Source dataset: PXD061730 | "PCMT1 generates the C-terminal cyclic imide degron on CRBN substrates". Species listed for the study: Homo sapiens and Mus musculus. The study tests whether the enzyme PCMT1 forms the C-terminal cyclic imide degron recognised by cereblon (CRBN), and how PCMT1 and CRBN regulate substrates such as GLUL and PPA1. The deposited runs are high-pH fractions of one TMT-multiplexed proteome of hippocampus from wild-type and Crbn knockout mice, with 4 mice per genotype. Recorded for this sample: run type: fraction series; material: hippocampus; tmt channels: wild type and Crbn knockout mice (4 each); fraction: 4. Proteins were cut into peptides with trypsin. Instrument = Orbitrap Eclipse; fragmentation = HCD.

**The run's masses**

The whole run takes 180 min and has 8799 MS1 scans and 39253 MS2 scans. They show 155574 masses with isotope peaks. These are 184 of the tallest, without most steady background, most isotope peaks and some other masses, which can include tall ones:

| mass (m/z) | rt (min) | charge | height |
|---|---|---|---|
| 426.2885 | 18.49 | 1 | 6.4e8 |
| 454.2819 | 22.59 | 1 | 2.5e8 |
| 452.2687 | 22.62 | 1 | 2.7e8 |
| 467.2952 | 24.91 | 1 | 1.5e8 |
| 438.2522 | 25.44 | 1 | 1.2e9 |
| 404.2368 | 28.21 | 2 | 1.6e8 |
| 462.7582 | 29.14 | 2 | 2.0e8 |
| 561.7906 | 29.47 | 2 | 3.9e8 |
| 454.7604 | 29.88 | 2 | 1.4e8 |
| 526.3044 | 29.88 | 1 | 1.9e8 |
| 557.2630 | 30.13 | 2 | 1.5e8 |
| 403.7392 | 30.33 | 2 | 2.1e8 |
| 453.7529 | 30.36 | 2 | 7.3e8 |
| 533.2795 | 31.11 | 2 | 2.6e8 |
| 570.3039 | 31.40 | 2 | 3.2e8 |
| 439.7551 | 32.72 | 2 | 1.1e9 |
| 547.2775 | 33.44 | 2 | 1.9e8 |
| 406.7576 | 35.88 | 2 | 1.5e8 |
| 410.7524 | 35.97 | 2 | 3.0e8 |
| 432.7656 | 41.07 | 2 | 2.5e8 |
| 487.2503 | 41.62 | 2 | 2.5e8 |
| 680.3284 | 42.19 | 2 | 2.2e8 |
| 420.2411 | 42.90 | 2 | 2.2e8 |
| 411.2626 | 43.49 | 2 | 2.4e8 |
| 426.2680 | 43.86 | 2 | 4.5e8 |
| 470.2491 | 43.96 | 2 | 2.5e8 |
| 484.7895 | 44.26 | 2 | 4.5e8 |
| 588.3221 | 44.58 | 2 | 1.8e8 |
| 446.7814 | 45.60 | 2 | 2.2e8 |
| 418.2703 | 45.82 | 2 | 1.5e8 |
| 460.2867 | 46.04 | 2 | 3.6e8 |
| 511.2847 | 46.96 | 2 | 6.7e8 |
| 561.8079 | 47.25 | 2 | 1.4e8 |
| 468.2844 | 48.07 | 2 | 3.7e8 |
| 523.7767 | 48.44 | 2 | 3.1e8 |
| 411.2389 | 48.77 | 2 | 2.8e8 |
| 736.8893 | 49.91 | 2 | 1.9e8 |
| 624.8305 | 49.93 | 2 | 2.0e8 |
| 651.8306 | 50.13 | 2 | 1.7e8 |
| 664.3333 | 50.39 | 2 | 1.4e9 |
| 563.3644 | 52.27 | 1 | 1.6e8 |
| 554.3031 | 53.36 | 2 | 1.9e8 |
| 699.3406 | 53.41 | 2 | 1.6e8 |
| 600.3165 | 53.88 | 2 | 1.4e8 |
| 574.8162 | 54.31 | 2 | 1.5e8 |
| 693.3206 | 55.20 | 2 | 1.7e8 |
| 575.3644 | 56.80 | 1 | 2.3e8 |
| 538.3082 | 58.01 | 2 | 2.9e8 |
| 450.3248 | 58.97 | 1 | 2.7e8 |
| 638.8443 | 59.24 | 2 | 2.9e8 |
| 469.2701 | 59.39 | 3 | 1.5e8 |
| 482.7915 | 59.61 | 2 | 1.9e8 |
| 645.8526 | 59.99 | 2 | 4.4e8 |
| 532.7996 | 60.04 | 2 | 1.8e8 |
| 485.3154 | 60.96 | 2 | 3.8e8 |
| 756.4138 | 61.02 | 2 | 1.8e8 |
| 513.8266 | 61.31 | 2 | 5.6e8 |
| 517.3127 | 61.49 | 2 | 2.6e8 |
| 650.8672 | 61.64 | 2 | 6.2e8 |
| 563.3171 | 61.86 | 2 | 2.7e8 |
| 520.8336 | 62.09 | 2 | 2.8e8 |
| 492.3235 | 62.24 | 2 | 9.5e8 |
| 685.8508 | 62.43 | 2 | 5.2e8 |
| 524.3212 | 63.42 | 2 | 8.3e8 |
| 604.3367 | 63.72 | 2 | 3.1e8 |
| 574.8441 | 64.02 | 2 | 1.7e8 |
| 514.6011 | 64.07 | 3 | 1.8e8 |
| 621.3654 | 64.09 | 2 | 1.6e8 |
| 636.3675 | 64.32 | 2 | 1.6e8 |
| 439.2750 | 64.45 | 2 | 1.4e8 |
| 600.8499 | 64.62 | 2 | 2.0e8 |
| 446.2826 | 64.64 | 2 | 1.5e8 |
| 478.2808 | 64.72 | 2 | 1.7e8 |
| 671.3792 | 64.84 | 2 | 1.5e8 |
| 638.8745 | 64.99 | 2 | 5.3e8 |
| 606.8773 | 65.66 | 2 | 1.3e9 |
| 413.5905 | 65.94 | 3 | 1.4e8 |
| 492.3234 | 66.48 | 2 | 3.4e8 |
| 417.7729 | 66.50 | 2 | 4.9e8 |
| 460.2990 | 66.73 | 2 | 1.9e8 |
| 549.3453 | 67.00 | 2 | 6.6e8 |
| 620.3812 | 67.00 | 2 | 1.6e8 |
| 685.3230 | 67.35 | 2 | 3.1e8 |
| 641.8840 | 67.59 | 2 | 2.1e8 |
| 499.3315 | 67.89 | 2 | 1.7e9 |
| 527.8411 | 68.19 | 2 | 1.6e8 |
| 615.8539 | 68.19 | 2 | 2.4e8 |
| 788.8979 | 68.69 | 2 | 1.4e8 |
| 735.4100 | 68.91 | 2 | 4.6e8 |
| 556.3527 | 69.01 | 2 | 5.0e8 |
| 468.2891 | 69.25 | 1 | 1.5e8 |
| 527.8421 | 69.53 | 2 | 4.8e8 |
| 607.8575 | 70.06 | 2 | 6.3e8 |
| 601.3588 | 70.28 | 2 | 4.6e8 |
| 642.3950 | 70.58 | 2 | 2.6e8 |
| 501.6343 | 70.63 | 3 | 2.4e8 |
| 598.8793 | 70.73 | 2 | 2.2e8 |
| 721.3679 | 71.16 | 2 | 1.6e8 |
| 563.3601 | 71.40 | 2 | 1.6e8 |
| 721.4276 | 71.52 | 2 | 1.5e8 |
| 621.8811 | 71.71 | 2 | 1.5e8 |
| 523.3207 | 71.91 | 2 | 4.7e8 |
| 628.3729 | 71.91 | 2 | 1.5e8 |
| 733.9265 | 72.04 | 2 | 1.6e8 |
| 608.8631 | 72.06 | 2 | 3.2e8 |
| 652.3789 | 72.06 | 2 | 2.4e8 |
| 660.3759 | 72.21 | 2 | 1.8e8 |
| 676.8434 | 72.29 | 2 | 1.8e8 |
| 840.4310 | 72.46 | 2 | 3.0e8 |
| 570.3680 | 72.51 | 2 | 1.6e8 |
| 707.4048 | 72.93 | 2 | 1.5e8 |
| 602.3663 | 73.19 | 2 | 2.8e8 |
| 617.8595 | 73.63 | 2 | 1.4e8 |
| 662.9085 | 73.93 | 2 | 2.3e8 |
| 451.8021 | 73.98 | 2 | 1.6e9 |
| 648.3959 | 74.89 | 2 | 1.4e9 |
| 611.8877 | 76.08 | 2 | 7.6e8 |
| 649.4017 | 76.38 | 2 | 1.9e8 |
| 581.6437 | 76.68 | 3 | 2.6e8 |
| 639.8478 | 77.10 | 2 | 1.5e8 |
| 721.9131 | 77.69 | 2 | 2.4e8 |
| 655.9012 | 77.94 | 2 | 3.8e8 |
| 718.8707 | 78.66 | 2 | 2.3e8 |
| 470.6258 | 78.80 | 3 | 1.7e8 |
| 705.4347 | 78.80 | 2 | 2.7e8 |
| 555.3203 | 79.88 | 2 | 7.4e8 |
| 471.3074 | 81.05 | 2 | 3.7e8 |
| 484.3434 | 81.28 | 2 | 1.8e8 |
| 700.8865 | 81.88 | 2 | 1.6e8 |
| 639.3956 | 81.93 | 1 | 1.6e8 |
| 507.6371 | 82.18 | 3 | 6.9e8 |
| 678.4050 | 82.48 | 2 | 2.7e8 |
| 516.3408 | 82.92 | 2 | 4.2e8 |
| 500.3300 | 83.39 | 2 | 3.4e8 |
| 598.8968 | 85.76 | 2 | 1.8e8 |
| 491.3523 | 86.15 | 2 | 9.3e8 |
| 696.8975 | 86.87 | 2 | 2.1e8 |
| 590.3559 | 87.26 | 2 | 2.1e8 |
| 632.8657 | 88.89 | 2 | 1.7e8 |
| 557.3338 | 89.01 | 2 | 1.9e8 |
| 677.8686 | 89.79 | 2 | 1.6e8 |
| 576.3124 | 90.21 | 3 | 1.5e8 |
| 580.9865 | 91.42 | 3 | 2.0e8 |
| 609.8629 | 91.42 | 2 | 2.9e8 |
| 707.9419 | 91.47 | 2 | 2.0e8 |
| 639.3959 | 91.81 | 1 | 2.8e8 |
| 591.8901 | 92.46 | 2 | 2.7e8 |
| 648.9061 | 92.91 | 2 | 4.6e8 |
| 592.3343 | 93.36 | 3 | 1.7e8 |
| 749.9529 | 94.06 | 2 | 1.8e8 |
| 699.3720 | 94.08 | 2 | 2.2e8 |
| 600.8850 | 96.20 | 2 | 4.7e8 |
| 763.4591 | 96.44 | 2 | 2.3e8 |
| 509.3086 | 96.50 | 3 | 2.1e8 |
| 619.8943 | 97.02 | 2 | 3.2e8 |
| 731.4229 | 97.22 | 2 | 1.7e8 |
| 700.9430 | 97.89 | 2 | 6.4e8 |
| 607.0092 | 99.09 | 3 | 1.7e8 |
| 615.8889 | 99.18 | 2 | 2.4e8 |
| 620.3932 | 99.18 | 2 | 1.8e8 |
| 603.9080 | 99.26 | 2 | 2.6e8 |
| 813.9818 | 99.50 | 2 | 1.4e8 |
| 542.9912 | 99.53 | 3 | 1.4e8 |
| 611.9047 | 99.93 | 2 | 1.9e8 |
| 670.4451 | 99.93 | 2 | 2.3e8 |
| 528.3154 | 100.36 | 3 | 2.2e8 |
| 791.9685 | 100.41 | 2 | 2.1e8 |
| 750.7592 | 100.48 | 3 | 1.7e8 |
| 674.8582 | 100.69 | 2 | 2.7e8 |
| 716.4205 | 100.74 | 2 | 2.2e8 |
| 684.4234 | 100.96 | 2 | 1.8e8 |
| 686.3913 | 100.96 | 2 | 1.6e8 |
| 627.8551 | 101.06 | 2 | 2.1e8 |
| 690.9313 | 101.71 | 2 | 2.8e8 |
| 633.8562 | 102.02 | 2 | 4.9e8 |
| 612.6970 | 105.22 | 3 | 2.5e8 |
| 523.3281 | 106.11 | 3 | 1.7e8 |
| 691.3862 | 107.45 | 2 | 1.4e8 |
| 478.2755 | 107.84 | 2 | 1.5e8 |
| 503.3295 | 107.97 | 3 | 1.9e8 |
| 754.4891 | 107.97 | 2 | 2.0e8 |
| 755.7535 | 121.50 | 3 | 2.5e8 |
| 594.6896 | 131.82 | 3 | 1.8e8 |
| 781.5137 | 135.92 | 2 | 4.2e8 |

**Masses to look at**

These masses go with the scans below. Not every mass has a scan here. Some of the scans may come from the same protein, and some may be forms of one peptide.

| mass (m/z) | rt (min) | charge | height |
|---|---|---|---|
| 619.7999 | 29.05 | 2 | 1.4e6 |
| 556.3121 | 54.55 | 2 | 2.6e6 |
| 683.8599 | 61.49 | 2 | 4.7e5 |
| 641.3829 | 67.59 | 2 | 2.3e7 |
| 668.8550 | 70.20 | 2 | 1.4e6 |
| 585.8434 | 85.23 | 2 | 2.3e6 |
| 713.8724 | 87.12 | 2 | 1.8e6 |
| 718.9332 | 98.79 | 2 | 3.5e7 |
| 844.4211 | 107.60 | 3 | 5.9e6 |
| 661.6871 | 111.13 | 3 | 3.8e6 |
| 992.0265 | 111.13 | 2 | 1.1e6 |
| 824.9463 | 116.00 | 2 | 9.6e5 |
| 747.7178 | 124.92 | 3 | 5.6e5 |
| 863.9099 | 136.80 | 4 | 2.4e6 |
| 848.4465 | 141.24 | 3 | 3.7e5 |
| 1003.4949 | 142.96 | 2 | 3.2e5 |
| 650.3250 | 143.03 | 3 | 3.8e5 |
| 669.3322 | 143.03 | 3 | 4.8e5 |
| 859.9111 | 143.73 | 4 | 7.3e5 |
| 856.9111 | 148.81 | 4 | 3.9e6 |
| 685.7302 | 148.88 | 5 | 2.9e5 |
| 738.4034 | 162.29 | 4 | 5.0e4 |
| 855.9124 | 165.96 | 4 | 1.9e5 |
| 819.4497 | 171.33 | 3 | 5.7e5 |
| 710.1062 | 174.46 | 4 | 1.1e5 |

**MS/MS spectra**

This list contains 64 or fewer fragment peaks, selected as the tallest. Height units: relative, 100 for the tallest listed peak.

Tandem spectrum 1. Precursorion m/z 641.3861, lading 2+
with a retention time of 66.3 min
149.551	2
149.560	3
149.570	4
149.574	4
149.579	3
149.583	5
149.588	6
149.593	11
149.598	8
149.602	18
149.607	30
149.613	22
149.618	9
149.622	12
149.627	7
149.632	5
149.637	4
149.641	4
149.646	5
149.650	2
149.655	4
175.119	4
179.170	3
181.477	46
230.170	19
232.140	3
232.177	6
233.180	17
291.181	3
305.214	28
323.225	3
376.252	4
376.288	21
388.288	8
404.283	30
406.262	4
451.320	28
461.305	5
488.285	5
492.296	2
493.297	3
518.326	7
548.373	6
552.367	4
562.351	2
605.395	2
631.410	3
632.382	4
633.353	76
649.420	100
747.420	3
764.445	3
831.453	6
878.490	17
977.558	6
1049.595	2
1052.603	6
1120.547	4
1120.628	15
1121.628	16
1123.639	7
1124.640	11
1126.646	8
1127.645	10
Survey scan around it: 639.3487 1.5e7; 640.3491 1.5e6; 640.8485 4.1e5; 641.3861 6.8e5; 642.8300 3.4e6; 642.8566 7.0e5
Leading candidate: [TMTpro]-VGGDPTK[TMTpro]
Assignment confidence: high, 99%
Source protein: Zinc fingers and homeoboxes protein 2 (Zhx2, Q8C0C0)
Fragment ions: 305.214 [whole tag], 376.288 [a1], 404.283 [b1], 451.320 [y1], 461.305 [b2], 518.326 [b3], 552.367 [y2], 631.410 [y3-H2O], 632.382 [prec-H2O 2+], 633.353 [b4], 649.420 [y3], 747.420 [y4-NH3], 764.445 [y4], 831.453 [b6], 878.490 [y6]

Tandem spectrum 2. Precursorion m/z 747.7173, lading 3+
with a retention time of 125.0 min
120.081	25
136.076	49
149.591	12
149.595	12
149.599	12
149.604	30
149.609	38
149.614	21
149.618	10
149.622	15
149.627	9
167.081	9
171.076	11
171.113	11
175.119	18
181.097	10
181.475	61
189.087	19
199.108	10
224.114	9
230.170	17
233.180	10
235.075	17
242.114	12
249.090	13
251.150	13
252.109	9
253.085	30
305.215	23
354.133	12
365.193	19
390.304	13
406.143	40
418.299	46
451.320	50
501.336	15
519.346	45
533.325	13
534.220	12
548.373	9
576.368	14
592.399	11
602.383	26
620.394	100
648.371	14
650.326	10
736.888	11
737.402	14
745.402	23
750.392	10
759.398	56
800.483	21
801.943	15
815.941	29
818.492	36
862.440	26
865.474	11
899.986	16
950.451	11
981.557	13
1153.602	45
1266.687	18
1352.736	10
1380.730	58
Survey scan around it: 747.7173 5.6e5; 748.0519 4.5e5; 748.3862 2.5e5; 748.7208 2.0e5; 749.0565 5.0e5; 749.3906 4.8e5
Leading candidate: [TMTpro]-LTTPTYGDLNHLVSATM[Oxidation]S
Assignment confidence: high, 99%
Source protein: Tubulin beta-4B chain (Tubb4b, P68372) (or a close relative)
Fragment ions: 136.076 [imm Y], 171.113 [TP-CO internal], 181.097 [TP-H2O internal], 189.087 [y2-CH4SO], 199.108 [TP internal], 224.114 [NH-CO internal], 235.075 [y2-H2O], 249.090 [TM[Oxidation] internal], 251.150 [HL internal], 252.109 [NH internal], 253.085 [y2], 305.215 [whole tag], 354.133 [y3], 365.193 [LNH internal], 390.304 [a1], 418.299 [b1], 501.336 [b2-H2O], 519.346 [b2], 534.220 [PTYGD internal], 592.399 [a3], 602.383 [b3-H2O], 620.394 [b3], 750.392 [b11-H2O 2+], 759.398 [b11 2+], 800.483 [b5-H2O], 815.941 [b12 2+], 818.492 [b5], 865.474 [b13 2+], 899.986 [b14-H2O 2+], 981.557 [b6], 1153.602 [b8], 1266.687 [b9], 1352.736 [a10], 1380.730 [b10]

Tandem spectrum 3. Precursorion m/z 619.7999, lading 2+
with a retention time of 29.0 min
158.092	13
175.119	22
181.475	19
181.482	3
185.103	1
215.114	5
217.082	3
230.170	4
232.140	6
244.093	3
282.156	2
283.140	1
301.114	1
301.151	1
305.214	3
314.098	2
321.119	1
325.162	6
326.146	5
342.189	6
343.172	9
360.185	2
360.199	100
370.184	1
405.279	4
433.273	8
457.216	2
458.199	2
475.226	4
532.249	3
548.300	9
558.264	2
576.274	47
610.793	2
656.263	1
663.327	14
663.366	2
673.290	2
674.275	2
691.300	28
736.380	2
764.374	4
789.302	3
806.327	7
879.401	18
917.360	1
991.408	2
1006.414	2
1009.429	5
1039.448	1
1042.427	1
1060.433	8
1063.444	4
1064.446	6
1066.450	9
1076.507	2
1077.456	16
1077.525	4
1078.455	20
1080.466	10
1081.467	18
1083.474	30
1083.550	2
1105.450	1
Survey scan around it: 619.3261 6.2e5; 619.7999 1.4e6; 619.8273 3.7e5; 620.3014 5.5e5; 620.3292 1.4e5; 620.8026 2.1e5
Leading candidate: [TMTpro]-QDDTDQGR
Assignment confidence: high, 99%
Source protein: E3 ubiquitin-protein ligase Praja-2 (Pja2, Q80U04)
Fragment ions: 158.092 [y1-NH3], 175.119 [y1], 215.114 [y2-NH3], 217.082 [DT internal], 232.140 [y2], 244.093 [DQ internal], 301.114 [DQG internal], 305.214 [whole tag], 342.189 [y3-H2O], 343.172 [y3-NH3], 360.199 [y3], 405.279 [a1], 433.273 [b1], 457.216 [y4-H2O], 458.199 [y4-NH3], 475.226 [y4], 548.300 [b2], 558.264 [y5-H2O], 576.274 [y5], 610.793 [prec-H2O 2+], 663.327 [b3], 673.290 [y6-H2O], 674.275 [y6-NH3], 691.300 [y6], 736.380 [a4], 764.374 [b4], 789.302 [y7-NH3], 806.327 [y7], 879.401 [b5]

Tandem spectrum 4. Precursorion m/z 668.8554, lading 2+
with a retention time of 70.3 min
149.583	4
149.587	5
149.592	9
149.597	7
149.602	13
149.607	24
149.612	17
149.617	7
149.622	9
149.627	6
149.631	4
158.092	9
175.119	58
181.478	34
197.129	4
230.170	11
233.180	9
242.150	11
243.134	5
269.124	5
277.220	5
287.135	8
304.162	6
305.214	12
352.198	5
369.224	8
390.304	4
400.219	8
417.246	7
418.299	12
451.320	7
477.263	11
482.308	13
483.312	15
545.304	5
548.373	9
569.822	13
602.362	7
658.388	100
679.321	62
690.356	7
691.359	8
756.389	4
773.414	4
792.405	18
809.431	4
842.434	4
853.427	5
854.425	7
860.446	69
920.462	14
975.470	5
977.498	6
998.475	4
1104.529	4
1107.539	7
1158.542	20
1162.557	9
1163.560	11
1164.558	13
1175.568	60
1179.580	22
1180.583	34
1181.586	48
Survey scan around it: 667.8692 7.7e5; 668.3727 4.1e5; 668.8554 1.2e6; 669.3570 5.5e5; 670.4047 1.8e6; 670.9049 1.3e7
Leading candidate: [TMTpro]-GDSDLQLER
Assignment confidence: high, 99%
Source protein: Tubulin beta-4B chain (Tubb4b, P68372) (or a close relative)
Fragment ions: 158.092 [y1-NH3], 175.119 [y1], 242.150 [LQ internal], 243.134 [LE internal], 287.135 [y2-NH3], 304.162 [y2], 305.214 [whole tag], 400.219 [y3-NH3], 417.246 [y3], 477.263 [b2], 545.304 [y4], 658.388 [y5], 679.321 [b4], 756.389 [y6-NH3], 773.414 [y6], 792.405 [b5], 842.434 [y7-H2O], 860.446 [y7], 920.462 [b6], 975.470 [y8]

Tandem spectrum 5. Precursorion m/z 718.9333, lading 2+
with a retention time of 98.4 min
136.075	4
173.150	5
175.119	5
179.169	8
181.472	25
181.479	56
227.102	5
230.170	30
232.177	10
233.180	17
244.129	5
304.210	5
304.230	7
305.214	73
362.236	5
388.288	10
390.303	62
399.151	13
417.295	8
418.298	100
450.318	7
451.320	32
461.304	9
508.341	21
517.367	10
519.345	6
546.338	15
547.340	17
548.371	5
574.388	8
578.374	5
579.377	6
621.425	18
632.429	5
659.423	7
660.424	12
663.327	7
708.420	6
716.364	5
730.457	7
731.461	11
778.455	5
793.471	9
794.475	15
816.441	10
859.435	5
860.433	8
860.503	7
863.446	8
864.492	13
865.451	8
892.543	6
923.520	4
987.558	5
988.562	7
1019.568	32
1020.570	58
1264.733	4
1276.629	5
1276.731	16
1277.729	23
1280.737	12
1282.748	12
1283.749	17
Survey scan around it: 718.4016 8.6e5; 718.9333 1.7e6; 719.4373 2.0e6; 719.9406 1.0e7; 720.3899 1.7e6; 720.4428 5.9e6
Leading candidate: [TMTpro]-LPEGDLGK[TMTpro]
Assignment confidence: medium, 65%
Source protein: Eukaryotic translation initiation factor 5A-1 (Eif5a, P63242) (or a close relative), if the peptide is right
Fragment ions: 305.214 [whole tag], 390.303 [a1], 399.151 [PEGD internal], 418.298 [b1], 451.320 [y1], 508.341 [y2], 621.425 [y3], 793.471 [y5], 816.441 [b5], 1019.568 [y7]

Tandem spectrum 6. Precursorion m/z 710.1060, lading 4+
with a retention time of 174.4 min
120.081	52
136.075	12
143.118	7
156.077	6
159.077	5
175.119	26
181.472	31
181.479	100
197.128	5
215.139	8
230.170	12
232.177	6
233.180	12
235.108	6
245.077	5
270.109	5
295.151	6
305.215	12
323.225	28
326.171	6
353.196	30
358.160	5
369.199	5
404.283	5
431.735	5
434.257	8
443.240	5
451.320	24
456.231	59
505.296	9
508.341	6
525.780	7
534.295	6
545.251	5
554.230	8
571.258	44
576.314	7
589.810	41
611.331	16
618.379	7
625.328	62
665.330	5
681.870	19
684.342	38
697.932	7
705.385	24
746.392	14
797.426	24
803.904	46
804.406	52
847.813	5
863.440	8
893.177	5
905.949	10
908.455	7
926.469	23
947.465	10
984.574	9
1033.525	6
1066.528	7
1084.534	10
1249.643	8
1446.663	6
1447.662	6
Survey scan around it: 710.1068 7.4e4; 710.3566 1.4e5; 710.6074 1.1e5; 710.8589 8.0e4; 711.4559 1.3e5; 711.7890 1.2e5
Leading candidate: [TMTpro]-REDPTFQALEDFGTELIDSGHR
Assignment confidence: high, 99%
Source protein: Spectrin alpha chain, erythrocytic 1 (Spta1, P08032)
Fragment ions: 120.081 [imm F], 159.077 [GT internal], 175.119 [y1], 245.077 [ED internal], 295.151 [y2-NH3], 305.215 [whole tag], 353.196 [b3 2+], 358.160 [LED internal], 369.199 [y3], 443.240 [b5-H2O 2+], 456.231 [y4], 525.780 [b6 2+], 554.230 [y5-NH3], 571.258 [y5], 589.810 [b7 2+], 625.328 [b8 2+], 681.870 [b9 2+], 684.342 [y6], 705.385 [b3], 746.392 [b10 2+], 797.426 [y7], 803.904 [b11 2+], 804.406 [b11 2+ isotope], 905.949 [b13 2+], 908.455 [y8-H2O], 926.469 [y8], 947.465 [b14-H2O 2+], 1033.525 [b6-NH3], 1066.528 [y10-H2O], 1084.534 [y10], 1249.643 [b8]

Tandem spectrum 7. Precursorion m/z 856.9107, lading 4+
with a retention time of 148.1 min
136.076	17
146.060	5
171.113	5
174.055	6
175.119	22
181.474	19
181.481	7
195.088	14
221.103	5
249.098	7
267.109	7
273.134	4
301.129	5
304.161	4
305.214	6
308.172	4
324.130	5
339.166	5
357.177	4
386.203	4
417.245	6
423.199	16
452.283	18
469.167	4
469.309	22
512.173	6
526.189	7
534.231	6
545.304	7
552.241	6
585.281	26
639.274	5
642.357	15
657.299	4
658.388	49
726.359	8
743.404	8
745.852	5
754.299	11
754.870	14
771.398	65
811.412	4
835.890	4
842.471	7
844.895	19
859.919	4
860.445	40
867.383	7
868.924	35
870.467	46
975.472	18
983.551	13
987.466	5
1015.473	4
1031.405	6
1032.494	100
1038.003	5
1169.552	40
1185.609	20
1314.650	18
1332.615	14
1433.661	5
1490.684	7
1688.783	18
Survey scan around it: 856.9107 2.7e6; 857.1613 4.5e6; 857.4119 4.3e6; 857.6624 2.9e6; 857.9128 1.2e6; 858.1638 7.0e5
Relative to scan 4, the neutral mass is about 2087.92 Da heavier. The peaks in common include scan 4's y1, y2, y3, y4, y5, y7 and y8.
Leading candidate: [TMTpro]-FW[Trp->Kynurenin]EVISDEHGIDPTGTYHGDSDLQLER
Assignment confidence: fairly high, 90%
Source protein: Tubulin beta-4B chain (Tubb4b, P68372) (or a close relative)
Fragment ions: 136.076 [imm Y], 171.113 [GI internal], 175.119 [y1], 195.088 [HG internal], 249.098 [EH-H2O internal], 267.109 [EH internal], 273.134 [YH-CO internal], 301.129 [YH internal], 304.161 [y2], 305.214 [whole tag], 308.172 [HGI internal], 324.130 [EHG internal], 357.177 [DLQ internal], 417.245 [y3], 423.199 [HGID internal], 452.283 [b1], 469.167 [SDEH internal], 545.304 [y4], 585.281 [y10 2+], 642.357 [b2], 657.299 [PTGTYH internal], 658.388 [y5], 726.359 [b9 2+], 743.404 [a3], 745.852 [y13 2+], 754.870 [b10 2+], 771.398 [b3], 811.412 [b11 2+], 835.890 [y15-H2O 2+], 842.471 [a4], 844.895 [y15 2+], 859.919 [b12-H2O 2+], 860.445 [y7], 868.924 [b12 2+], 870.467 [b4], 975.472 [y8], 983.551 [b5], 987.466 [y18 2+], 1015.473 [y9-NH3], 1032.494 [y9], 1038.003 [b16-H2O 2+], 1169.552 [y10], 1185.609 [b7], 1314.650 [b8], 1332.615 [y11], 1433.661 [y12], 1490.684 [y13], 1688.783 [y15]

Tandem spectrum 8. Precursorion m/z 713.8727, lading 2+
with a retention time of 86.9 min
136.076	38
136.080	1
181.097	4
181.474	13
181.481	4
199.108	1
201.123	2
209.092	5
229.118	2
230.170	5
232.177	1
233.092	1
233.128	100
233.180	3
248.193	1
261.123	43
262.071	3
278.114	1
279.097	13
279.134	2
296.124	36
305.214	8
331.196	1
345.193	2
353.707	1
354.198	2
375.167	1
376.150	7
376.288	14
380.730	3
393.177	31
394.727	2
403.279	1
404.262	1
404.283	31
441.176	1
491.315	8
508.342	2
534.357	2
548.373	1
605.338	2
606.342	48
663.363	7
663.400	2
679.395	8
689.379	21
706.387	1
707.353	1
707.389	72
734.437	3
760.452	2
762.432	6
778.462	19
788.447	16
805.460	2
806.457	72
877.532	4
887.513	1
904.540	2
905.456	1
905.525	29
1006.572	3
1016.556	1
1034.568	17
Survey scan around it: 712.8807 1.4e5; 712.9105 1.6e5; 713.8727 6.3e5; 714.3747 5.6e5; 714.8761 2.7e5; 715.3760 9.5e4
Leading candidate: [TMTpro]-VSDTVVEPYN
Assignment confidence: high, 99%
Source protein: Tubulin beta-4B chain (Tubb4b, P68372) (or a close relative)
Fragment ions: 136.076 [imm Y], 201.123 [TV internal], 229.118 [VE internal], 233.128 [PY-CO internal], 261.123 [PY internal], 278.114 [y2-H2O], 279.097 [y2-NH3], 296.124 [y2], 305.214 [whole tag], 375.167 [y3-H2O], 376.150 [y3-NH3], 376.288 [a1], 393.177 [y3], 404.283 [b1], 491.315 [b2], 606.342 [b3], 679.395 [a4], 689.379 [b4-H2O], 707.389 [b4], 778.462 [a5], 788.447 [b5-H2O], 806.457 [b5], 877.532 [a6], 887.513 [b6-H2O], 905.525 [b6], 1006.572 [a7], 1016.556 [b7-H2O], 1034.568 [b7]

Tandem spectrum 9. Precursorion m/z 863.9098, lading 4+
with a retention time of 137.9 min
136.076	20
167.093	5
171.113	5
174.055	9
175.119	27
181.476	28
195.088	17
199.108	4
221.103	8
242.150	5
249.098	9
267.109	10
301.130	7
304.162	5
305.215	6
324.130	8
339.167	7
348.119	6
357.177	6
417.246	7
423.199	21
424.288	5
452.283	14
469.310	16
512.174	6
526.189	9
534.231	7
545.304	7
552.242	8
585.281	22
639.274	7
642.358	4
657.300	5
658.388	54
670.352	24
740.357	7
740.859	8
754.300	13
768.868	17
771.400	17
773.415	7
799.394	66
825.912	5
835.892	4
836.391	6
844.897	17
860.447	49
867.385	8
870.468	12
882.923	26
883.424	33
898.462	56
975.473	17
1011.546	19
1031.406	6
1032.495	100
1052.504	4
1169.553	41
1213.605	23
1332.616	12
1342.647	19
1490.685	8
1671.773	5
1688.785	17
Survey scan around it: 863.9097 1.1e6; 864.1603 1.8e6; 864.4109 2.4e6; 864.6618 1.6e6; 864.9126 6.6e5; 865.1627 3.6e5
Against scan 7, the neutral mass is about 28.00 Da heavier. The peaks in common include that scan's y8, y9, y10, y10 2+, y11, y13, y15 and y15 2+. Moved by the same mass: scan 7's b2 to 670.352, b3 to 799.394, b4 to 898.462, b5 to 1011.546, b7 to 1213.605.
Leading candidate: [TMTpro]-FW[Dioxidation]EVISDEHGIDPTGTYHGDSDLQLER
Assignment confidence: fairly high, 90%
Source protein: Tubulin beta-4B chain (Tubb4b, P68372) (or a close relative)
Fragment ions: 136.076 [imm Y], 167.093 [HG-CO internal], 171.113 [GI internal], 175.119 [y1], 195.088 [HG internal], 199.108 [PT internal], 242.150 [LQ internal], 249.098 [EH-H2O internal], 267.109 [EH internal], 301.130 [YH internal], 304.162 [y2], 305.215 [whole tag], 324.130 [EHG internal], 348.119 [W[Dioxidation]E internal], 357.177 [DLQ internal], 417.246 [y3], 423.199 [HGID internal], 424.288 [a1], 452.283 [b1], 545.304 [y4], 585.281 [y10 2+], 642.358 [a2], 657.300 [PTGTYH internal], 658.388 [y5], 670.352 [b2], 740.357 [b9 2+], 740.859 [b9 2+ isotope], 768.868 [b10 2+], 771.400 [a3], 773.415 [y6], 799.394 [b3], 835.892 [y15-H2O 2+], 836.391 [y15-NH3 2+], 844.897 [y15 2+], 860.447 [y7], 870.468 [a4], 882.923 [b12 2+], 883.424 [b12 2+ isotope], 898.462 [b4], 975.473 [y8], 1011.546 [b5], 1032.495 [y9], 1169.553 [y10], 1213.605 [b7], 1332.616 [y11], 1342.647 [b8], 1490.685 [y13], 1671.773 [y15-NH3], 1688.785 [y15]

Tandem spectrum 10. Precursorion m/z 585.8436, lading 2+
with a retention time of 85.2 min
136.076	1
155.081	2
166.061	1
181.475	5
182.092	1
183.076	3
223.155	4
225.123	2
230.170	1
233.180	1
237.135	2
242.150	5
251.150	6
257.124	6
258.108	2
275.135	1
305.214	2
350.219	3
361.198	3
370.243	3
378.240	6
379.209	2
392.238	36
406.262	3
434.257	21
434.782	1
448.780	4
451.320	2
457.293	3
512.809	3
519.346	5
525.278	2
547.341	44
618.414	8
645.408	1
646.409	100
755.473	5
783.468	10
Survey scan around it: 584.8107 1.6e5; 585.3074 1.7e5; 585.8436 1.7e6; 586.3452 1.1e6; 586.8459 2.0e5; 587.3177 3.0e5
Leading candidate: [TMTpro]-EIVHIQAG
Assignment confidence: low, 50%
Lower-ranked matches: [TMTpro]-EIVHLQAG, low, 50%
Source protein: Tubulin beta-4B chain (Tubb4b, P68372) (or a close relative)
Fragment ions, taking the likeliest candidate: 223.155 [HI-CO internal], 237.135 [VH internal], 242.150 [IQ internal], 251.150 [HI internal], 257.124 [y3-H2O], 258.108 [y3-NH3], 275.135 [y3], 305.214 [whole tag], 350.219 [IVH internal], 379.209 [HIQ internal], 392.238 [b4 2+], 406.262 [a1], 434.257 [b1], 448.780 [b5 2+], 512.809 [b6 2+], 519.346 [a2], 525.278 [y5], 547.341 [b2], 618.414 [a3], 646.409 [b3], 755.473 [a4], 783.468 [b4]

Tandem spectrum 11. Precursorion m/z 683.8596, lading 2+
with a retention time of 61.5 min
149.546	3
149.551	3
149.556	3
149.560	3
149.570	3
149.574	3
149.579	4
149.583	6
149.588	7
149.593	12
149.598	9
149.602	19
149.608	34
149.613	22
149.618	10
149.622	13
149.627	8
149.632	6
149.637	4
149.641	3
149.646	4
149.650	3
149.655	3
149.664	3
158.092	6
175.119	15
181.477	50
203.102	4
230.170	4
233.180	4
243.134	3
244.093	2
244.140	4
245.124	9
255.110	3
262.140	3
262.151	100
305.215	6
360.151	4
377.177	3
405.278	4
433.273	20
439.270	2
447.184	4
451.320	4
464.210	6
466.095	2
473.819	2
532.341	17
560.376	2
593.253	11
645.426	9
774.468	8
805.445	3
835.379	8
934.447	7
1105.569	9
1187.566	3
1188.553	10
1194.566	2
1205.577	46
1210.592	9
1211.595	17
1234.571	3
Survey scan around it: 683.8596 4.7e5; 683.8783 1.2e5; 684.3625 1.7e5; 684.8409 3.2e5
Leading candidate: [TMTpro]-QVLEESDSR
Assignment confidence: high, 99%
Source protein: Proton-coupled zinc antiporter SLC30A5 (Slc30a5, Q8R4H9)
Fragment ions: 158.092 [y1-NH3], 175.119 [y1], 244.140 [y2-H2O], 245.124 [y2-NH3], 262.151 [y2], 305.215 [whole tag], 360.151 [y3-NH3], 377.177 [y3], 405.278 [a1], 433.273 [b1], 447.184 [y4-NH3], 464.210 [y4], 532.341 [b2], 593.253 [y5], 645.426 [b3], 774.468 [b4], 835.379 [y7], 934.447 [y8], 1105.569 [b7]

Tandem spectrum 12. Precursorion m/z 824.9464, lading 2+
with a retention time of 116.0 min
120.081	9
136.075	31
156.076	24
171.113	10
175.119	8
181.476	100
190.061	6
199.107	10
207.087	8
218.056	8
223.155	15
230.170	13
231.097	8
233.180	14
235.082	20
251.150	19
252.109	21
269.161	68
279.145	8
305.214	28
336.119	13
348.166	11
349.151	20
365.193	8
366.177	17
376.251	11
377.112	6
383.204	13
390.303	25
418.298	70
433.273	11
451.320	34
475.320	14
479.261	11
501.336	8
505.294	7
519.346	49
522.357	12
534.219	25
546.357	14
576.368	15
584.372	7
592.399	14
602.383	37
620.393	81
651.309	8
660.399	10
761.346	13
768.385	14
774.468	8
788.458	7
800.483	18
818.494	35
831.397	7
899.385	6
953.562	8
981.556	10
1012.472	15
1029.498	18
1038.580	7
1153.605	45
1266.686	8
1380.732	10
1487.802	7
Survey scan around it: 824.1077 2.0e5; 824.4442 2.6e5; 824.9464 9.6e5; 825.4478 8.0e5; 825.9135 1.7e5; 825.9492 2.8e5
Relative to scan 2, this peptide measures about 592.25 Da lighter. Shared peaks include that scan's b1, b2, b3, b5, b6, b8, b9 and b10.
Leading candidate: [TMTpro]-LTTPTYGDLNHL
Assignment confidence: high, 99%
Source protein: Tubulin beta-4B chain (Tubb4b, P68372) (or a close relative)
Fragment ions: 136.075 [imm Y], 171.113 [TP-CO internal], 199.107 [TP internal], 251.150 [y2-H2O], 252.109 [NH internal], 269.161 [y2], 305.214 [whole tag], 336.119 [YGD internal], 365.193 [y3-H2O], 366.177 [y3-NH3], 383.204 [y3], 390.303 [a1], 418.298 [b1], 479.261 [y4-NH3], 501.336 [b2-H2O], 519.346 [b2], 534.219 [PTYGD internal], 592.399 [a3], 602.383 [b3-H2O], 620.393 [b3], 651.309 [y6-NH3], 800.483 [b5-H2O], 818.494 [b5], 831.397 [y7], 953.562 [a6], 981.556 [b6], 1012.472 [y9-NH3], 1029.498 [y9], 1038.580 [b7], 1153.605 [b8], 1266.686 [b9], 1380.732 [b10]

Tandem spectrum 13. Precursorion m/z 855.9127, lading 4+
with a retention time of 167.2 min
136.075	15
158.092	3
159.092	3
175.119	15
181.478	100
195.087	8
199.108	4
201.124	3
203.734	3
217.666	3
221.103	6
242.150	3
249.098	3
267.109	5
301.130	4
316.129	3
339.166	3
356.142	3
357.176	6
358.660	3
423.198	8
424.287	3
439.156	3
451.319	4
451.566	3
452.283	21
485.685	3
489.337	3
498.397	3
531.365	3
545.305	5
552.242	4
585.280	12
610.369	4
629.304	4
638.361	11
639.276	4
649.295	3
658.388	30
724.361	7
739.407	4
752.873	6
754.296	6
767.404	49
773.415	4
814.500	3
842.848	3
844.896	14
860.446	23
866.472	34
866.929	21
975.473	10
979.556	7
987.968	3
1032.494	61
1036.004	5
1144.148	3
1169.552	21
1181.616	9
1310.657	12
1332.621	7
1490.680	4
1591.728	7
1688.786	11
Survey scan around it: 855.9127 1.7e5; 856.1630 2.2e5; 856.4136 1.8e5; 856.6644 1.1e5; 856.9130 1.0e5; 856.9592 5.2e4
Against scan 7, this peptide measures about 3.99 Da lighter. Recurring here: that scan's y8, y9, y10, y10 2+, y11, y13, y15 and y15 2+. Moved by the same mass: that scan's b2 to 638.361, b3 to 767.404, b4 to 866.472, b5 to 979.556, b7 to 1181.616.
Leading candidate: [TMTpro]-FWEVISDEHGIDPTGTYHGDSDLQLER
Assignment confidence: high, 99%
Source protein: Tubulin beta-4B chain (Tubb4b, P68372) (or a close relative)
Fragment ions: 136.075 [imm Y], 158.092 [y1-NH3], 159.092 [imm W], 175.119 [y1], 195.087 [HG internal], 199.108 [PT internal], 201.124 [IS internal], 242.150 [LQ internal], 249.098 [EH-H2O internal], 267.109 [EH internal], 301.130 [YH internal], 316.129 [WE internal], 357.176 [DLQ internal], 423.198 [HGID internal], 424.287 [a1], 439.156 [DEHG internal], 452.283 [b1], 545.305 [y4], 585.280 [y10 2+], 610.369 [a2], 638.361 [b2], 658.388 [y5], 724.361 [b9 2+], 739.407 [a3], 752.873 [b10 2+], 767.404 [b3], 773.415 [y6], 844.896 [y15 2+], 860.446 [y7], 866.472 [b4], 866.929 [b12 2+], 975.473 [y8], 979.556 [b5], 1032.494 [y9], 1036.004 [b16-H2O 2+], 1169.552 [y10], 1181.616 [b7], 1310.657 [b8], 1332.621 [y11], 1490.680 [y13], 1591.728 [y14], 1688.786 [y15]

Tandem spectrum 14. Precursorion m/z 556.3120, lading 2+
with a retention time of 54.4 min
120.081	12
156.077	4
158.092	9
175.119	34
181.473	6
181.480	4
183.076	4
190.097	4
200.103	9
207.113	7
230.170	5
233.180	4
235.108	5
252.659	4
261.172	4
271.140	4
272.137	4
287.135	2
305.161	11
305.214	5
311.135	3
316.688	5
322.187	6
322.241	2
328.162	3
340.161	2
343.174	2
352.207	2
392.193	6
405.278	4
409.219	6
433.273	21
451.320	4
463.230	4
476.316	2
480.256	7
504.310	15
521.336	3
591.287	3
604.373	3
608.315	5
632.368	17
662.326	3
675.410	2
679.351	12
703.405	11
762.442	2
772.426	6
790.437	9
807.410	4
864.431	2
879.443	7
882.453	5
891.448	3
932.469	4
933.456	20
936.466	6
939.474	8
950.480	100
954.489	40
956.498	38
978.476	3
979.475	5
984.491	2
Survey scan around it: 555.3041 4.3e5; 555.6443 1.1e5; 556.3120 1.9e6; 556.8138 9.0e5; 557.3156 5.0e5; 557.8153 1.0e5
Leading candidate: [TMTpro]-QAQASFR
Assignment confidence: high, 99%
Source protein: Vacuolar ATPase assembly protein VMA22 (Vma22, Q8VE99)
Fragment ions: 120.081 [imm F], 158.092 [y1-NH3], 175.119 [y1], 271.140 [AQA internal], 287.135 [QAS internal], 305.161 [y2-NH3], 305.214 [whole tag], 322.187 [y2], 392.193 [y3-NH3], 405.278 [a1], 409.219 [y3], 433.273 [b1], 463.230 [y4-NH3], 476.316 [a2], 480.256 [y4], 504.310 [b2], 591.287 [y5-NH3], 604.373 [a3], 608.315 [y5], 632.368 [b3], 662.326 [y6-NH3], 675.410 [a4], 679.351 [y6], 703.405 [b4], 762.442 [a5], 772.426 [b5-H2O], 790.437 [b5]

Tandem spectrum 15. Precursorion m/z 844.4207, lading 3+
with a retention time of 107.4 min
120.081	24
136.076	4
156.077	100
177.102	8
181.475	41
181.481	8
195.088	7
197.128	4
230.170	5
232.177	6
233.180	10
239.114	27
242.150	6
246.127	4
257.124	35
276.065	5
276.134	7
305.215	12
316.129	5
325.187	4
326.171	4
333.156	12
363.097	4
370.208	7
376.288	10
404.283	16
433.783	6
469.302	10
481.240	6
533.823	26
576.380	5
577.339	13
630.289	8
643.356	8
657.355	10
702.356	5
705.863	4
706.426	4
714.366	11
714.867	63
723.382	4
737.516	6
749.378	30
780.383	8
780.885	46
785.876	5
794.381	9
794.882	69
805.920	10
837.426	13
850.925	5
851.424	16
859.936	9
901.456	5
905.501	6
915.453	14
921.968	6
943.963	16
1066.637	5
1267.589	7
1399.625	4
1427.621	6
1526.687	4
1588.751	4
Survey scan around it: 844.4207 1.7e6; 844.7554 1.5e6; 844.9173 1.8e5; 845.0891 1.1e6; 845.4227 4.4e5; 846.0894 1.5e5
Leading candidate: [TMTpro]-K[TMTpro]EAESC[Carbamidomethyl]DC[Carbamidomethyl]LQGFQLTH
Assignment confidence: high, 99%
Source protein: Tubulin beta-4B chain (Tubb4b, P68372) (or a close relative)
Fragment ions: 120.081 [imm F], 156.077 [y1], 239.114 [y2-H2O], 242.150 [LQ internal], 257.124 [y2], 276.065 [C[Carbamidomethyl]D internal], 276.134 [FQ internal], 305.215 [whole tag], 333.156 [QGF internal], 363.097 [SC[Carbamidomethyl]D internal], 370.208 [y3], 433.783 [b2 2+], 469.302 [b3 2+], 481.240 [y4-NH3], 533.823 [b4 2+], 577.339 [b5 2+], 657.355 [b6 2+], 702.356 [y6], 705.863 [b7-H2O 2+], 714.867 [b7 2+], 737.516 [b1], 785.876 [b8-H2O 2+], 794.882 [b8 2+], 851.424 [b9 2+], 915.453 [b10 2+], 943.963 [b11 2+], 1066.637 [b4], 1588.751 [b8]

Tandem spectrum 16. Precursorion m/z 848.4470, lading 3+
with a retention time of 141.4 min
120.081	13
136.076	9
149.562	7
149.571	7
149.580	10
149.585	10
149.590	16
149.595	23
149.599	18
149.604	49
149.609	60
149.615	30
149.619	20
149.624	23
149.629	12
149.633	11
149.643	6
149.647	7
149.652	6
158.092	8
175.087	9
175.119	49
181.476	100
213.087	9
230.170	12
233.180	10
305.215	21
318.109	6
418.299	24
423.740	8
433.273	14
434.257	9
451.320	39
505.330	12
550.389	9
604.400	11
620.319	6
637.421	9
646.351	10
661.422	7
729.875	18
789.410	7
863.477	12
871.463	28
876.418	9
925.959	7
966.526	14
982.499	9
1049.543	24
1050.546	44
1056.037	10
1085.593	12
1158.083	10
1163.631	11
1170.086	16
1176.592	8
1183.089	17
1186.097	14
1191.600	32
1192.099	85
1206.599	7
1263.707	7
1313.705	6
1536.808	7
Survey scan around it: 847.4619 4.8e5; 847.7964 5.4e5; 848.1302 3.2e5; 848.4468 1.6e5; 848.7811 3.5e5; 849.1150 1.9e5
Leading candidate: [TMTpro]-QFLSGELEVELTPQGTLAER with a sodium ion in place of a proton (+21.982 Da); the site is not settled
Assignment confidence: low, 40%
Source protein: Succinyl-CoA:3-ketoacid coenzyme A transferase 1, mitochondrial (Oxct1, Q9D0K2), if the peptide is right
Fragment ions: 120.081 [imm F], 158.092 [y1-NH3], 175.119 [y1], 305.215 [whole tag], 433.273 [b1], 646.351 [y6], 789.410 [y14 2+], 871.463 [y8], 925.959 [y17 2+], 966.526 [b6], 982.499 [y18 2+], 1056.037 [y19 2+], 1085.593 [y10], 1313.705 [y12]

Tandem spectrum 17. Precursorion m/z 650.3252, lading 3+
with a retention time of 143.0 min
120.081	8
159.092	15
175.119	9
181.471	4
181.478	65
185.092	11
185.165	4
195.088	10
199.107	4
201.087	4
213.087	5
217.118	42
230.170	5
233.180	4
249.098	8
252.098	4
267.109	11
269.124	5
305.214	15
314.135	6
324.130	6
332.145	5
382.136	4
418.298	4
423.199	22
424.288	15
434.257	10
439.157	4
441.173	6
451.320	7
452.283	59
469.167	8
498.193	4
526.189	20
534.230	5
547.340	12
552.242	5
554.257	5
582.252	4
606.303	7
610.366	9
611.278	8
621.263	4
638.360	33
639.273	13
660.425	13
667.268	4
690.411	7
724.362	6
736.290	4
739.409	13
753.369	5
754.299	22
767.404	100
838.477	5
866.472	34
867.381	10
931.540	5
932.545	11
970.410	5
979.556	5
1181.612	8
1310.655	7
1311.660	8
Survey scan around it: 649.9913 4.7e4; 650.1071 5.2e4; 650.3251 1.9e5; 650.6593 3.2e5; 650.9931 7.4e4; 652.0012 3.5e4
Against scan 13, the neutral mass is about 1471.67 Da lighter. The peaks in common include that scan's b1, b2, b3, b4, b5, b7, b8 and b9 2+. Shifted by that mass: scan 13's y15 to 217.118 (y2 here).
Leading candidate: [TMTpro]-FWEVISDEHGIDPT
Assignment confidence: high, 99%
Source protein: Tubulin beta-4B chain (Tubb4b, P68372) (or a close relative)
Fragment ions: 120.081 [imm F], 159.092 [imm W], 185.092 [DP-CO internal], 195.088 [HG internal], 199.107 [y2-H2O], 213.087 [DP internal], 217.118 [y2], 249.098 [EH-H2O internal], 267.109 [EH internal], 305.214 [whole tag], 314.135 [y3-H2O], 324.130 [EHG internal], 332.145 [y3], 382.136 [DEH internal], 423.199 [HGID internal], 424.288 [a1], 439.157 [DEHG internal], 452.283 [b1], 469.167 [SDEH internal], 610.366 [a2], 638.360 [b2], 724.362 [b9 2+], 739.409 [a3], 767.404 [b3], 838.477 [a4], 866.472 [b4], 970.410 [y9], 979.556 [b5], 1181.612 [b7], 1310.655 [b8], 1311.660 [b8 isotope]

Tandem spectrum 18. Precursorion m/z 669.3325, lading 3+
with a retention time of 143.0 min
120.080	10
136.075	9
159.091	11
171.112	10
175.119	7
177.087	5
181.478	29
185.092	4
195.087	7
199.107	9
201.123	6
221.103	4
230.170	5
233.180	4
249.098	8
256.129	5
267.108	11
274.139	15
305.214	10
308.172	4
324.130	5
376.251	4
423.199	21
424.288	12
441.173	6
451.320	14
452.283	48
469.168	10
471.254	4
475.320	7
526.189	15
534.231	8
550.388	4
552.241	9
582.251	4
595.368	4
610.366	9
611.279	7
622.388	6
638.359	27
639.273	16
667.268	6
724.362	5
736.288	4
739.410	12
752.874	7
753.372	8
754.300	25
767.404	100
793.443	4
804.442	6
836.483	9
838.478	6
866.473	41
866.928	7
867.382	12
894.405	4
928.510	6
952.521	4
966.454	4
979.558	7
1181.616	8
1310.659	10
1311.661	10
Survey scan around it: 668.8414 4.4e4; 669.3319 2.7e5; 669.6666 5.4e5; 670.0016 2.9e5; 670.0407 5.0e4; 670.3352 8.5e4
Against scan 17, the neutral mass is about 57.02 Da heavier. The two peak together, so the shorter may have broken off the longer in the ion source. Recurring here: scan 17's b1, b2, b3, b4, b5, b7, b8 and b9 2+. Shifted by that mass: scan 17's y2 to 274.139 (y3 here).
Leading candidate: [TMTpro]-FWEVISDEHGIDPTG
Assignment confidence: high, 99%
Source protein: Tubulin beta-4B chain (Tubb4b, P68372) (or a close relative)
Fragment ions: 120.080 [imm F], 159.091 [imm W], 171.112 [GI internal], 177.087 [y2], 195.087 [HG internal], 199.107 [PT internal], 201.123 [IS internal], 249.098 [EH-H2O internal], 256.129 [y3-H2O], 267.108 [EH internal], 274.139 [y3], 305.214 [whole tag], 308.172 [HGI internal], 324.130 [EHG internal], 423.199 [HGID internal], 424.288 [a1], 452.283 [b1], 469.168 [SDEH internal], 610.366 [a2], 638.359 [b2], 724.362 [b9 2+], 739.410 [a3], 752.874 [b10 2+], 753.372 [b10 2+ isotope], 767.404 [b3], 838.478 [a4], 866.473 [b4], 866.928 [b12 2+], 979.558 [b5], 1181.616 [b7], 1310.659 [b8], 1311.661 [b8 isotope]

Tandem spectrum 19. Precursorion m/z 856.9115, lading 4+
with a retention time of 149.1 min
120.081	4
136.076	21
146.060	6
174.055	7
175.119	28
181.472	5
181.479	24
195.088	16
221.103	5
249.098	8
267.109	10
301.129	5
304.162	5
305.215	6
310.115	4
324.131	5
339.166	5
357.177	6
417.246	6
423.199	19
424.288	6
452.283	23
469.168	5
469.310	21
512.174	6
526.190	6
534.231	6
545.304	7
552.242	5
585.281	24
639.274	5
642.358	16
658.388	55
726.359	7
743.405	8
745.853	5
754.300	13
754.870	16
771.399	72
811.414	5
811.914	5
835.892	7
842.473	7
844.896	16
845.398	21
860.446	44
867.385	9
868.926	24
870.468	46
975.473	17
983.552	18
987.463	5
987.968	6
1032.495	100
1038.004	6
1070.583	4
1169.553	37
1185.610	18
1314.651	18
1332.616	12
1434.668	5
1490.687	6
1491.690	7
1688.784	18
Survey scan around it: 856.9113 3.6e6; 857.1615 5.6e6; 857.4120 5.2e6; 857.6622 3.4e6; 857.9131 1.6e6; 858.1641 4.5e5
The same precursor as scan 7. Recurring here: that scan's y10, y10 2+, y11, y13, y13 2+, y15, y15 2+ and y18 2+.
Leading candidate: [TMTpro]-FW[Trp->Kynurenin]EVISDEHGIDPTGTYHGDSDLQLER
Assignment confidence: fairly high, 90%
Source protein: Tubulin beta-4B chain (Tubb4b, P68372) (or a close relative)
Fragment ions: 120.081 [imm F], 136.076 [imm Y], 175.119 [y1], 195.088 [HG internal], 249.098 [EH-H2O internal], 267.109 [EH internal], 301.129 [YH internal], 304.162 [y2], 305.215 [whole tag], 310.115 [HGD internal], 324.131 [EHG internal], 357.177 [DLQ internal], 417.246 [y3], 423.199 [HGID internal], 424.288 [a1], 452.283 [b1], 469.168 [SDEH internal], 545.304 [y4], 585.281 [y10 2+], 642.358 [b2], 658.388 [y5], 726.359 [b9 2+], 743.405 [a3], 745.853 [y13 2+], 754.870 [b10 2+], 771.399 [b3], 811.414 [b11 2+], 811.914 [b11 2+ isotope], 835.892 [y15-H2O 2+], 842.473 [a4], 844.896 [y15 2+], 845.398 [y15 2+ isotope], 860.446 [y7], 868.926 [b12 2+], 870.468 [b4], 975.473 [y8], 983.552 [b5], 987.463 [y18 2+], 987.968 [y18 2+ isotope], 1032.495 [y9], 1038.004 [b16-H2O 2+], 1070.583 [b6], 1169.553 [y10], 1185.610 [b7], 1314.651 [b8], 1332.616 [y11], 1490.687 [y13], 1491.690 [y13 isotope], 1688.784 [y15]

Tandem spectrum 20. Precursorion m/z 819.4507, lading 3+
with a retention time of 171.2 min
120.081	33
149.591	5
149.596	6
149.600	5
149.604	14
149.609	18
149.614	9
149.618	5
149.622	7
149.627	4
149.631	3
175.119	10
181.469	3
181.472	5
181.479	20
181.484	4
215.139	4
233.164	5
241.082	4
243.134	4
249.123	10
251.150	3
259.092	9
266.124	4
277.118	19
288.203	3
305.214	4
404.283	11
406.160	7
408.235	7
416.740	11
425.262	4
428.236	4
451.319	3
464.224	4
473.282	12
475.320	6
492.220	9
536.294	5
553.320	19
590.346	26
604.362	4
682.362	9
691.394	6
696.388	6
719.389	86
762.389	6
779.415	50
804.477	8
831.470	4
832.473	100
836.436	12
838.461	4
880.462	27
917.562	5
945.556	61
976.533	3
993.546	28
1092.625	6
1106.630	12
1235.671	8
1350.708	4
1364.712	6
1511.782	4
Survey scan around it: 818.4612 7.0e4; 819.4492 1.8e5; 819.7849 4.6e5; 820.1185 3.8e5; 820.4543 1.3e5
Leading candidate: [TMTpro]-VADELLFEELLTPEGAHIR
Assignment confidence: high, 99%
Source protein: Spectrin alpha chain, erythrocytic 1 (Spta1, P08032)
Fragment ions: 120.081 [imm F], 175.119 [y1], 215.139 [LT internal], 241.082 [EE-H2O internal], 243.134 [EL internal], 249.123 [FE-CO internal], 251.150 [HI internal], 259.092 [EE internal], 266.124 [GAH internal], 277.118 [FE internal], 288.203 [y2], 305.214 [whole tag], 404.283 [b1], 406.160 [FEE internal], 408.235 [y3-NH3], 425.262 [y3], 475.320 [b2], 492.220 [PEGAH internal], 536.294 [y5-NH3], 553.320 [y5], 590.346 [b3], 682.362 [y6], 691.394 [a4], 719.389 [b4], 762.389 [y7-NH3], 779.415 [y7], 804.477 [a5], 832.473 [b5], 880.462 [y8], 917.562 [a6], 945.556 [b6], 993.546 [y9], 1092.625 [b7], 1106.630 [y10], 1235.671 [y11], 1350.708 [b9], 1364.712 [y12], 1511.782 [y13]

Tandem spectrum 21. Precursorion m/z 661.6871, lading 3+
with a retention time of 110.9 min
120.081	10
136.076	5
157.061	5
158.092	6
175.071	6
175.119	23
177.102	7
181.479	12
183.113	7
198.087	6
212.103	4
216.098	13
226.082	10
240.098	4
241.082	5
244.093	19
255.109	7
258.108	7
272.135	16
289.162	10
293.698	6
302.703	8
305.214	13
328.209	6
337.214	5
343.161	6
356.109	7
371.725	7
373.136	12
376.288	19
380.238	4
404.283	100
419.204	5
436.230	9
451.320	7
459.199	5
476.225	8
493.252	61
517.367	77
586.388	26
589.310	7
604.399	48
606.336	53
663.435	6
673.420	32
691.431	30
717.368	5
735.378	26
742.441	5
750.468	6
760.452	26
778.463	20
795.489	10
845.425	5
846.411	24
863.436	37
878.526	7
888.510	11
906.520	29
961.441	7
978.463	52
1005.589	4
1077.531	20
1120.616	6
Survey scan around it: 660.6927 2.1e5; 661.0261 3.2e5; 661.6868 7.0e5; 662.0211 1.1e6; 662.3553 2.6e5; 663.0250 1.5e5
Leading candidate: [TMTpro]-VISSSQVDQEIGFNR
Assignment confidence: high, 99%
Source protein: E3 ubiquitin-protein ligase Praja-2 (Pja2, Q80U04)
Fragment ions: 120.081 [imm F], 157.061 [SS-H2O internal], 158.092 [y1-NH3], 175.071 [SS internal], 175.119 [y1], 198.087 [SQ-H2O internal], 216.098 [SQ internal], 240.098 [QE-H2O internal], 244.093 [DQ internal], 258.108 [QE internal], 272.135 [y2-NH3], 289.162 [y2], 305.214 [whole tag], 343.161 [QVD internal], 373.136 [DQE internal], 376.288 [a1], 404.283 [b1], 419.204 [y3-NH3], 436.230 [y3], 476.225 [y4-NH3], 493.252 [y4], 517.367 [b2], 586.388 [b3-H2O], 589.310 [y5-NH3], 604.399 [b3], 606.336 [y5], 663.435 [a4], 673.420 [b4-H2O], 691.431 [b4], 717.368 [y6-H2O], 735.378 [y6], 750.468 [a5], 760.452 [b5-H2O], 778.463 [b5], 845.425 [y7-H2O], 846.411 [y7-NH3], 863.436 [y7], 878.526 [a6], 888.510 [b6-H2O], 906.520 [b6], 961.441 [y8-NH3], 978.463 [y8], 1005.589 [b7], 1077.531 [y9], 1120.616 [b8]

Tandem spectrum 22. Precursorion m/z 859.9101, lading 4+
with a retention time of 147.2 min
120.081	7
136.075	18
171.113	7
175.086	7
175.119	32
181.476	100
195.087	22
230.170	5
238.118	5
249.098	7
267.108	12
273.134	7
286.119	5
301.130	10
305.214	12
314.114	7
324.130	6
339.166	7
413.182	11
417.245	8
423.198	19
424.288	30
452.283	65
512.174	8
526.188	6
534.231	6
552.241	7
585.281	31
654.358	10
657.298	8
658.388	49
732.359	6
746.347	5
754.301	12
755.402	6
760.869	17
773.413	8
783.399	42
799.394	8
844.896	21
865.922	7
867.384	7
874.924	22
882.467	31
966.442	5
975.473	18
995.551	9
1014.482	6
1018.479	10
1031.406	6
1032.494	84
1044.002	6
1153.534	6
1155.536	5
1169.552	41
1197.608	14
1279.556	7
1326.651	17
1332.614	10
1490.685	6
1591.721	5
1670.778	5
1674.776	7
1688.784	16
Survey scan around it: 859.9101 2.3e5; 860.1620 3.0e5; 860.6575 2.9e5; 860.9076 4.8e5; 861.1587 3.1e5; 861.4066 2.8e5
Against scan 13, the neutral mass is about 15.99 Da heavier. Shared peaks include scan 13's y9, y10, y10 2+, y11, y13, y14, y15 and y15 2+. Moved by the same mass: that scan's b2 to 654.358, b3 to 783.399, b4 to 882.467, b5 to 995.551, b7 to 1197.608.
Leading candidate: [TMTpro]-FW[Oxidation]EVISDEHGIDPTGTYHGDSDLQLER
Assignment confidence: fairly high, 90%
Source protein: Tubulin beta-4B chain (Tubb4b, P68372) (or a close relative)
Fragment ions: 120.081 [imm F], 136.075 [imm Y], 171.113 [GI internal], 175.119 [y1], 195.087 [HG internal], 249.098 [EH-H2O internal], 267.108 [EH internal], 273.134 [YH-CO internal], 301.130 [YH internal], 305.214 [whole tag], 324.130 [EHG internal], 417.245 [y3], 423.198 [HGID internal], 424.288 [a1], 452.283 [b1], 585.281 [y10 2+], 654.358 [b2], 657.298 [PTGTYH internal], 658.388 [y5], 732.359 [b9 2+], 755.402 [a3], 760.869 [b10 2+], 773.413 [y6], 783.399 [b3], 844.896 [y15 2+], 865.922 [b12-H2O 2+], 874.924 [b12 2+], 882.467 [b4], 975.473 [y8], 995.551 [b5], 1014.482 [y9-H2O], 1032.494 [y9], 1044.002 [b16-H2O 2+], 1169.552 [y10], 1197.608 [b7], 1326.651 [b8], 1332.614 [y11], 1490.685 [y13], 1591.721 [y14], 1670.778 [y15-H2O], 1688.784 [y15]

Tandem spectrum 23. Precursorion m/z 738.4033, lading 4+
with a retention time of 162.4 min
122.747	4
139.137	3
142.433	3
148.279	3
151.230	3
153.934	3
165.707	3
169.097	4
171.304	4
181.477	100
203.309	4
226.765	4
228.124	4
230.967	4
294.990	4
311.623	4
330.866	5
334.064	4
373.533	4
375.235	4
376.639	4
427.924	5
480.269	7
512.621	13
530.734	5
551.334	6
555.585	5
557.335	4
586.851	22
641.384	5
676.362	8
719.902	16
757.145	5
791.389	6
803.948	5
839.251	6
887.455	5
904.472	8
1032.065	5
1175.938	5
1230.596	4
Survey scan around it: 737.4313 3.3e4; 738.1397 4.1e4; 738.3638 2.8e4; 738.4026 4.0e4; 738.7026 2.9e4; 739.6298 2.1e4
Leading candidate: [TMTpro]-RLEGELVAHEPAVQNVLDTAESLR
Assignment confidence: fairly high, 90%
Source protein: Spectrin alpha chain, erythrocytic 1 (Spta1, P08032)
Fragment ions: 375.235 [y3], 480.269 [b10 3+], 512.621 [b11 3+], 551.334 [b7 2+], 586.851 [b8 2+], 676.362 [y6], 719.902 [b10 2+], 791.389 [y7], 803.948 [b12 2+], 904.472 [y8]

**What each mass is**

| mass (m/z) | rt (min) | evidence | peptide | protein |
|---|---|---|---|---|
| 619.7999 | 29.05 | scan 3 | [TMTpro]-QDDTDQGR | Pja2 |
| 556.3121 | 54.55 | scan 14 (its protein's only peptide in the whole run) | [TMTpro]-QAQASFR | Vma22 (rests on one peptide) |
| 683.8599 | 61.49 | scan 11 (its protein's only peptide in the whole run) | [TMTpro]-QVLEESDSR | Slc30a5 (rests on one peptide) |
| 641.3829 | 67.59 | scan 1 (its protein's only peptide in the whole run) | [TMTpro]-VGGDPTK[TMTpro] | Zhx2 (rests on one peptide) |
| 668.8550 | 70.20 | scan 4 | [TMTpro]-GDSDLQLER | Tubb4b (or a close relative) |
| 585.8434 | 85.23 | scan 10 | [TMTpro]-EIVHIQAG (I or L uncertain) | Tubb4b (or a close relative) |
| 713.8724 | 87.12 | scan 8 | [TMTpro]-VSDTVVEPYN | Tubb4b (or a close relative) |
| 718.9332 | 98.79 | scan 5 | [TMTpro]-LPEGDLGK[TMTpro] (uncertain) | Eif5a (or a close relative), if the peptide is right |
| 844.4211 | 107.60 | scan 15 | [TMTpro]-K[TMTpro]EAESC[Carbamidomethyl]DC[Carbamidomethyl]LQGFQLTH | Tubb4b (or a close relative) |
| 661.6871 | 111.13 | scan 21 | [TMTpro]-VISSSQVDQEIGFNR | Pja2 |
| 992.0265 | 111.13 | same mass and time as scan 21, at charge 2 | [TMTpro]-VISSSQVDQEIGFNR | Pja2 |
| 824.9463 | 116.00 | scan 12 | [TMTpro]-LTTPTYGDLNHL | Tubb4b (or a close relative) |
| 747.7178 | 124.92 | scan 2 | [TMTpro]-LTTPTYGDLNHLVSATM[Oxidation]S | Tubb4b (or a close relative) |
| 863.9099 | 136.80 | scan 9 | [TMTpro]-FW[Dioxidation]EVISDEHGIDPTGTYHGDSDLQLER | Tubb4b (or a close relative) |
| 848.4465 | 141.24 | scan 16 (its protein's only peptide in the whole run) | [TMTpro]-QFLSGELEVELTPQGTLAER + a sodium ion in place of a proton (+21.982 Da) (site open) (only a guess) | Oxct1, if the peptide is right (rests on one peptide) |
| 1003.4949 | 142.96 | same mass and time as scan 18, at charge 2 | [TMTpro]-FWEVISDEHGIDPTG | Tubb4b (or a close relative) |
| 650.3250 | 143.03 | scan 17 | [TMTpro]-FWEVISDEHGIDPT | Tubb4b (or a close relative) |
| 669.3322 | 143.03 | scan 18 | [TMTpro]-FWEVISDEHGIDPTG | Tubb4b (or a close relative) |
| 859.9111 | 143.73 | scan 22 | [TMTpro]-FW[Oxidation]EVISDEHGIDPTGTYHGDSDLQLER | Tubb4b (or a close relative) |
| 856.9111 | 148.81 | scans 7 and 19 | [TMTpro]-FW[Trp->Kynurenin]EVISDEHGIDPTGTYHGDSDLQLER | Tubb4b (or a close relative) |
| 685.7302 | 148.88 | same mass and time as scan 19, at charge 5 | [TMTpro]-FW[Trp->Kynurenin]EVISDEHGIDPTGTYHGDSDLQLER | Tubb4b (or a close relative) |
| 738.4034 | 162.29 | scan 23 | [TMTpro]-RLEGELVAHEPAVQNVLDTAESLR | Spta1 |
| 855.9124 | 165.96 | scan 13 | [TMTpro]-FWEVISDEHGIDPTGTYHGDSDLQLER | Tubb4b (or a close relative) |
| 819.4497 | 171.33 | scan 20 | [TMTpro]-VADELLFEELLTPEGAHIR | Spta1 |
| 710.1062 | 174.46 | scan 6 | [TMTpro]-REDPTFQALEDFGTELIDSGHR | Spta1 |

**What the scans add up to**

- Scans 2, 4, 7, 8, 9, 10, 12, 13, 15, 17, 18, 19 and 22: 9 peptides of Tubulin beta-4B chain (Tubb4b, P68372). These scans cover residues 3-10, 20-46, 122-137, 175-184 and 217-234 of its 445 residues. Each could also come from a close relative.
- Scans 3 and 21: 2 peptides of E3 ubiquitin-protein ligase Praja-2 (Pja2, Q80U04). These scans cover residues 269-276 and 318-332 of its 707 residues.
- Scans 6, 20 and 23: 3 peptides of Spectrin alpha chain, erythrocytic 1 (Spta1, P08032). These scans cover residues 1138-1156, 1338-1359 and 1755-1778 of its 2415 residues.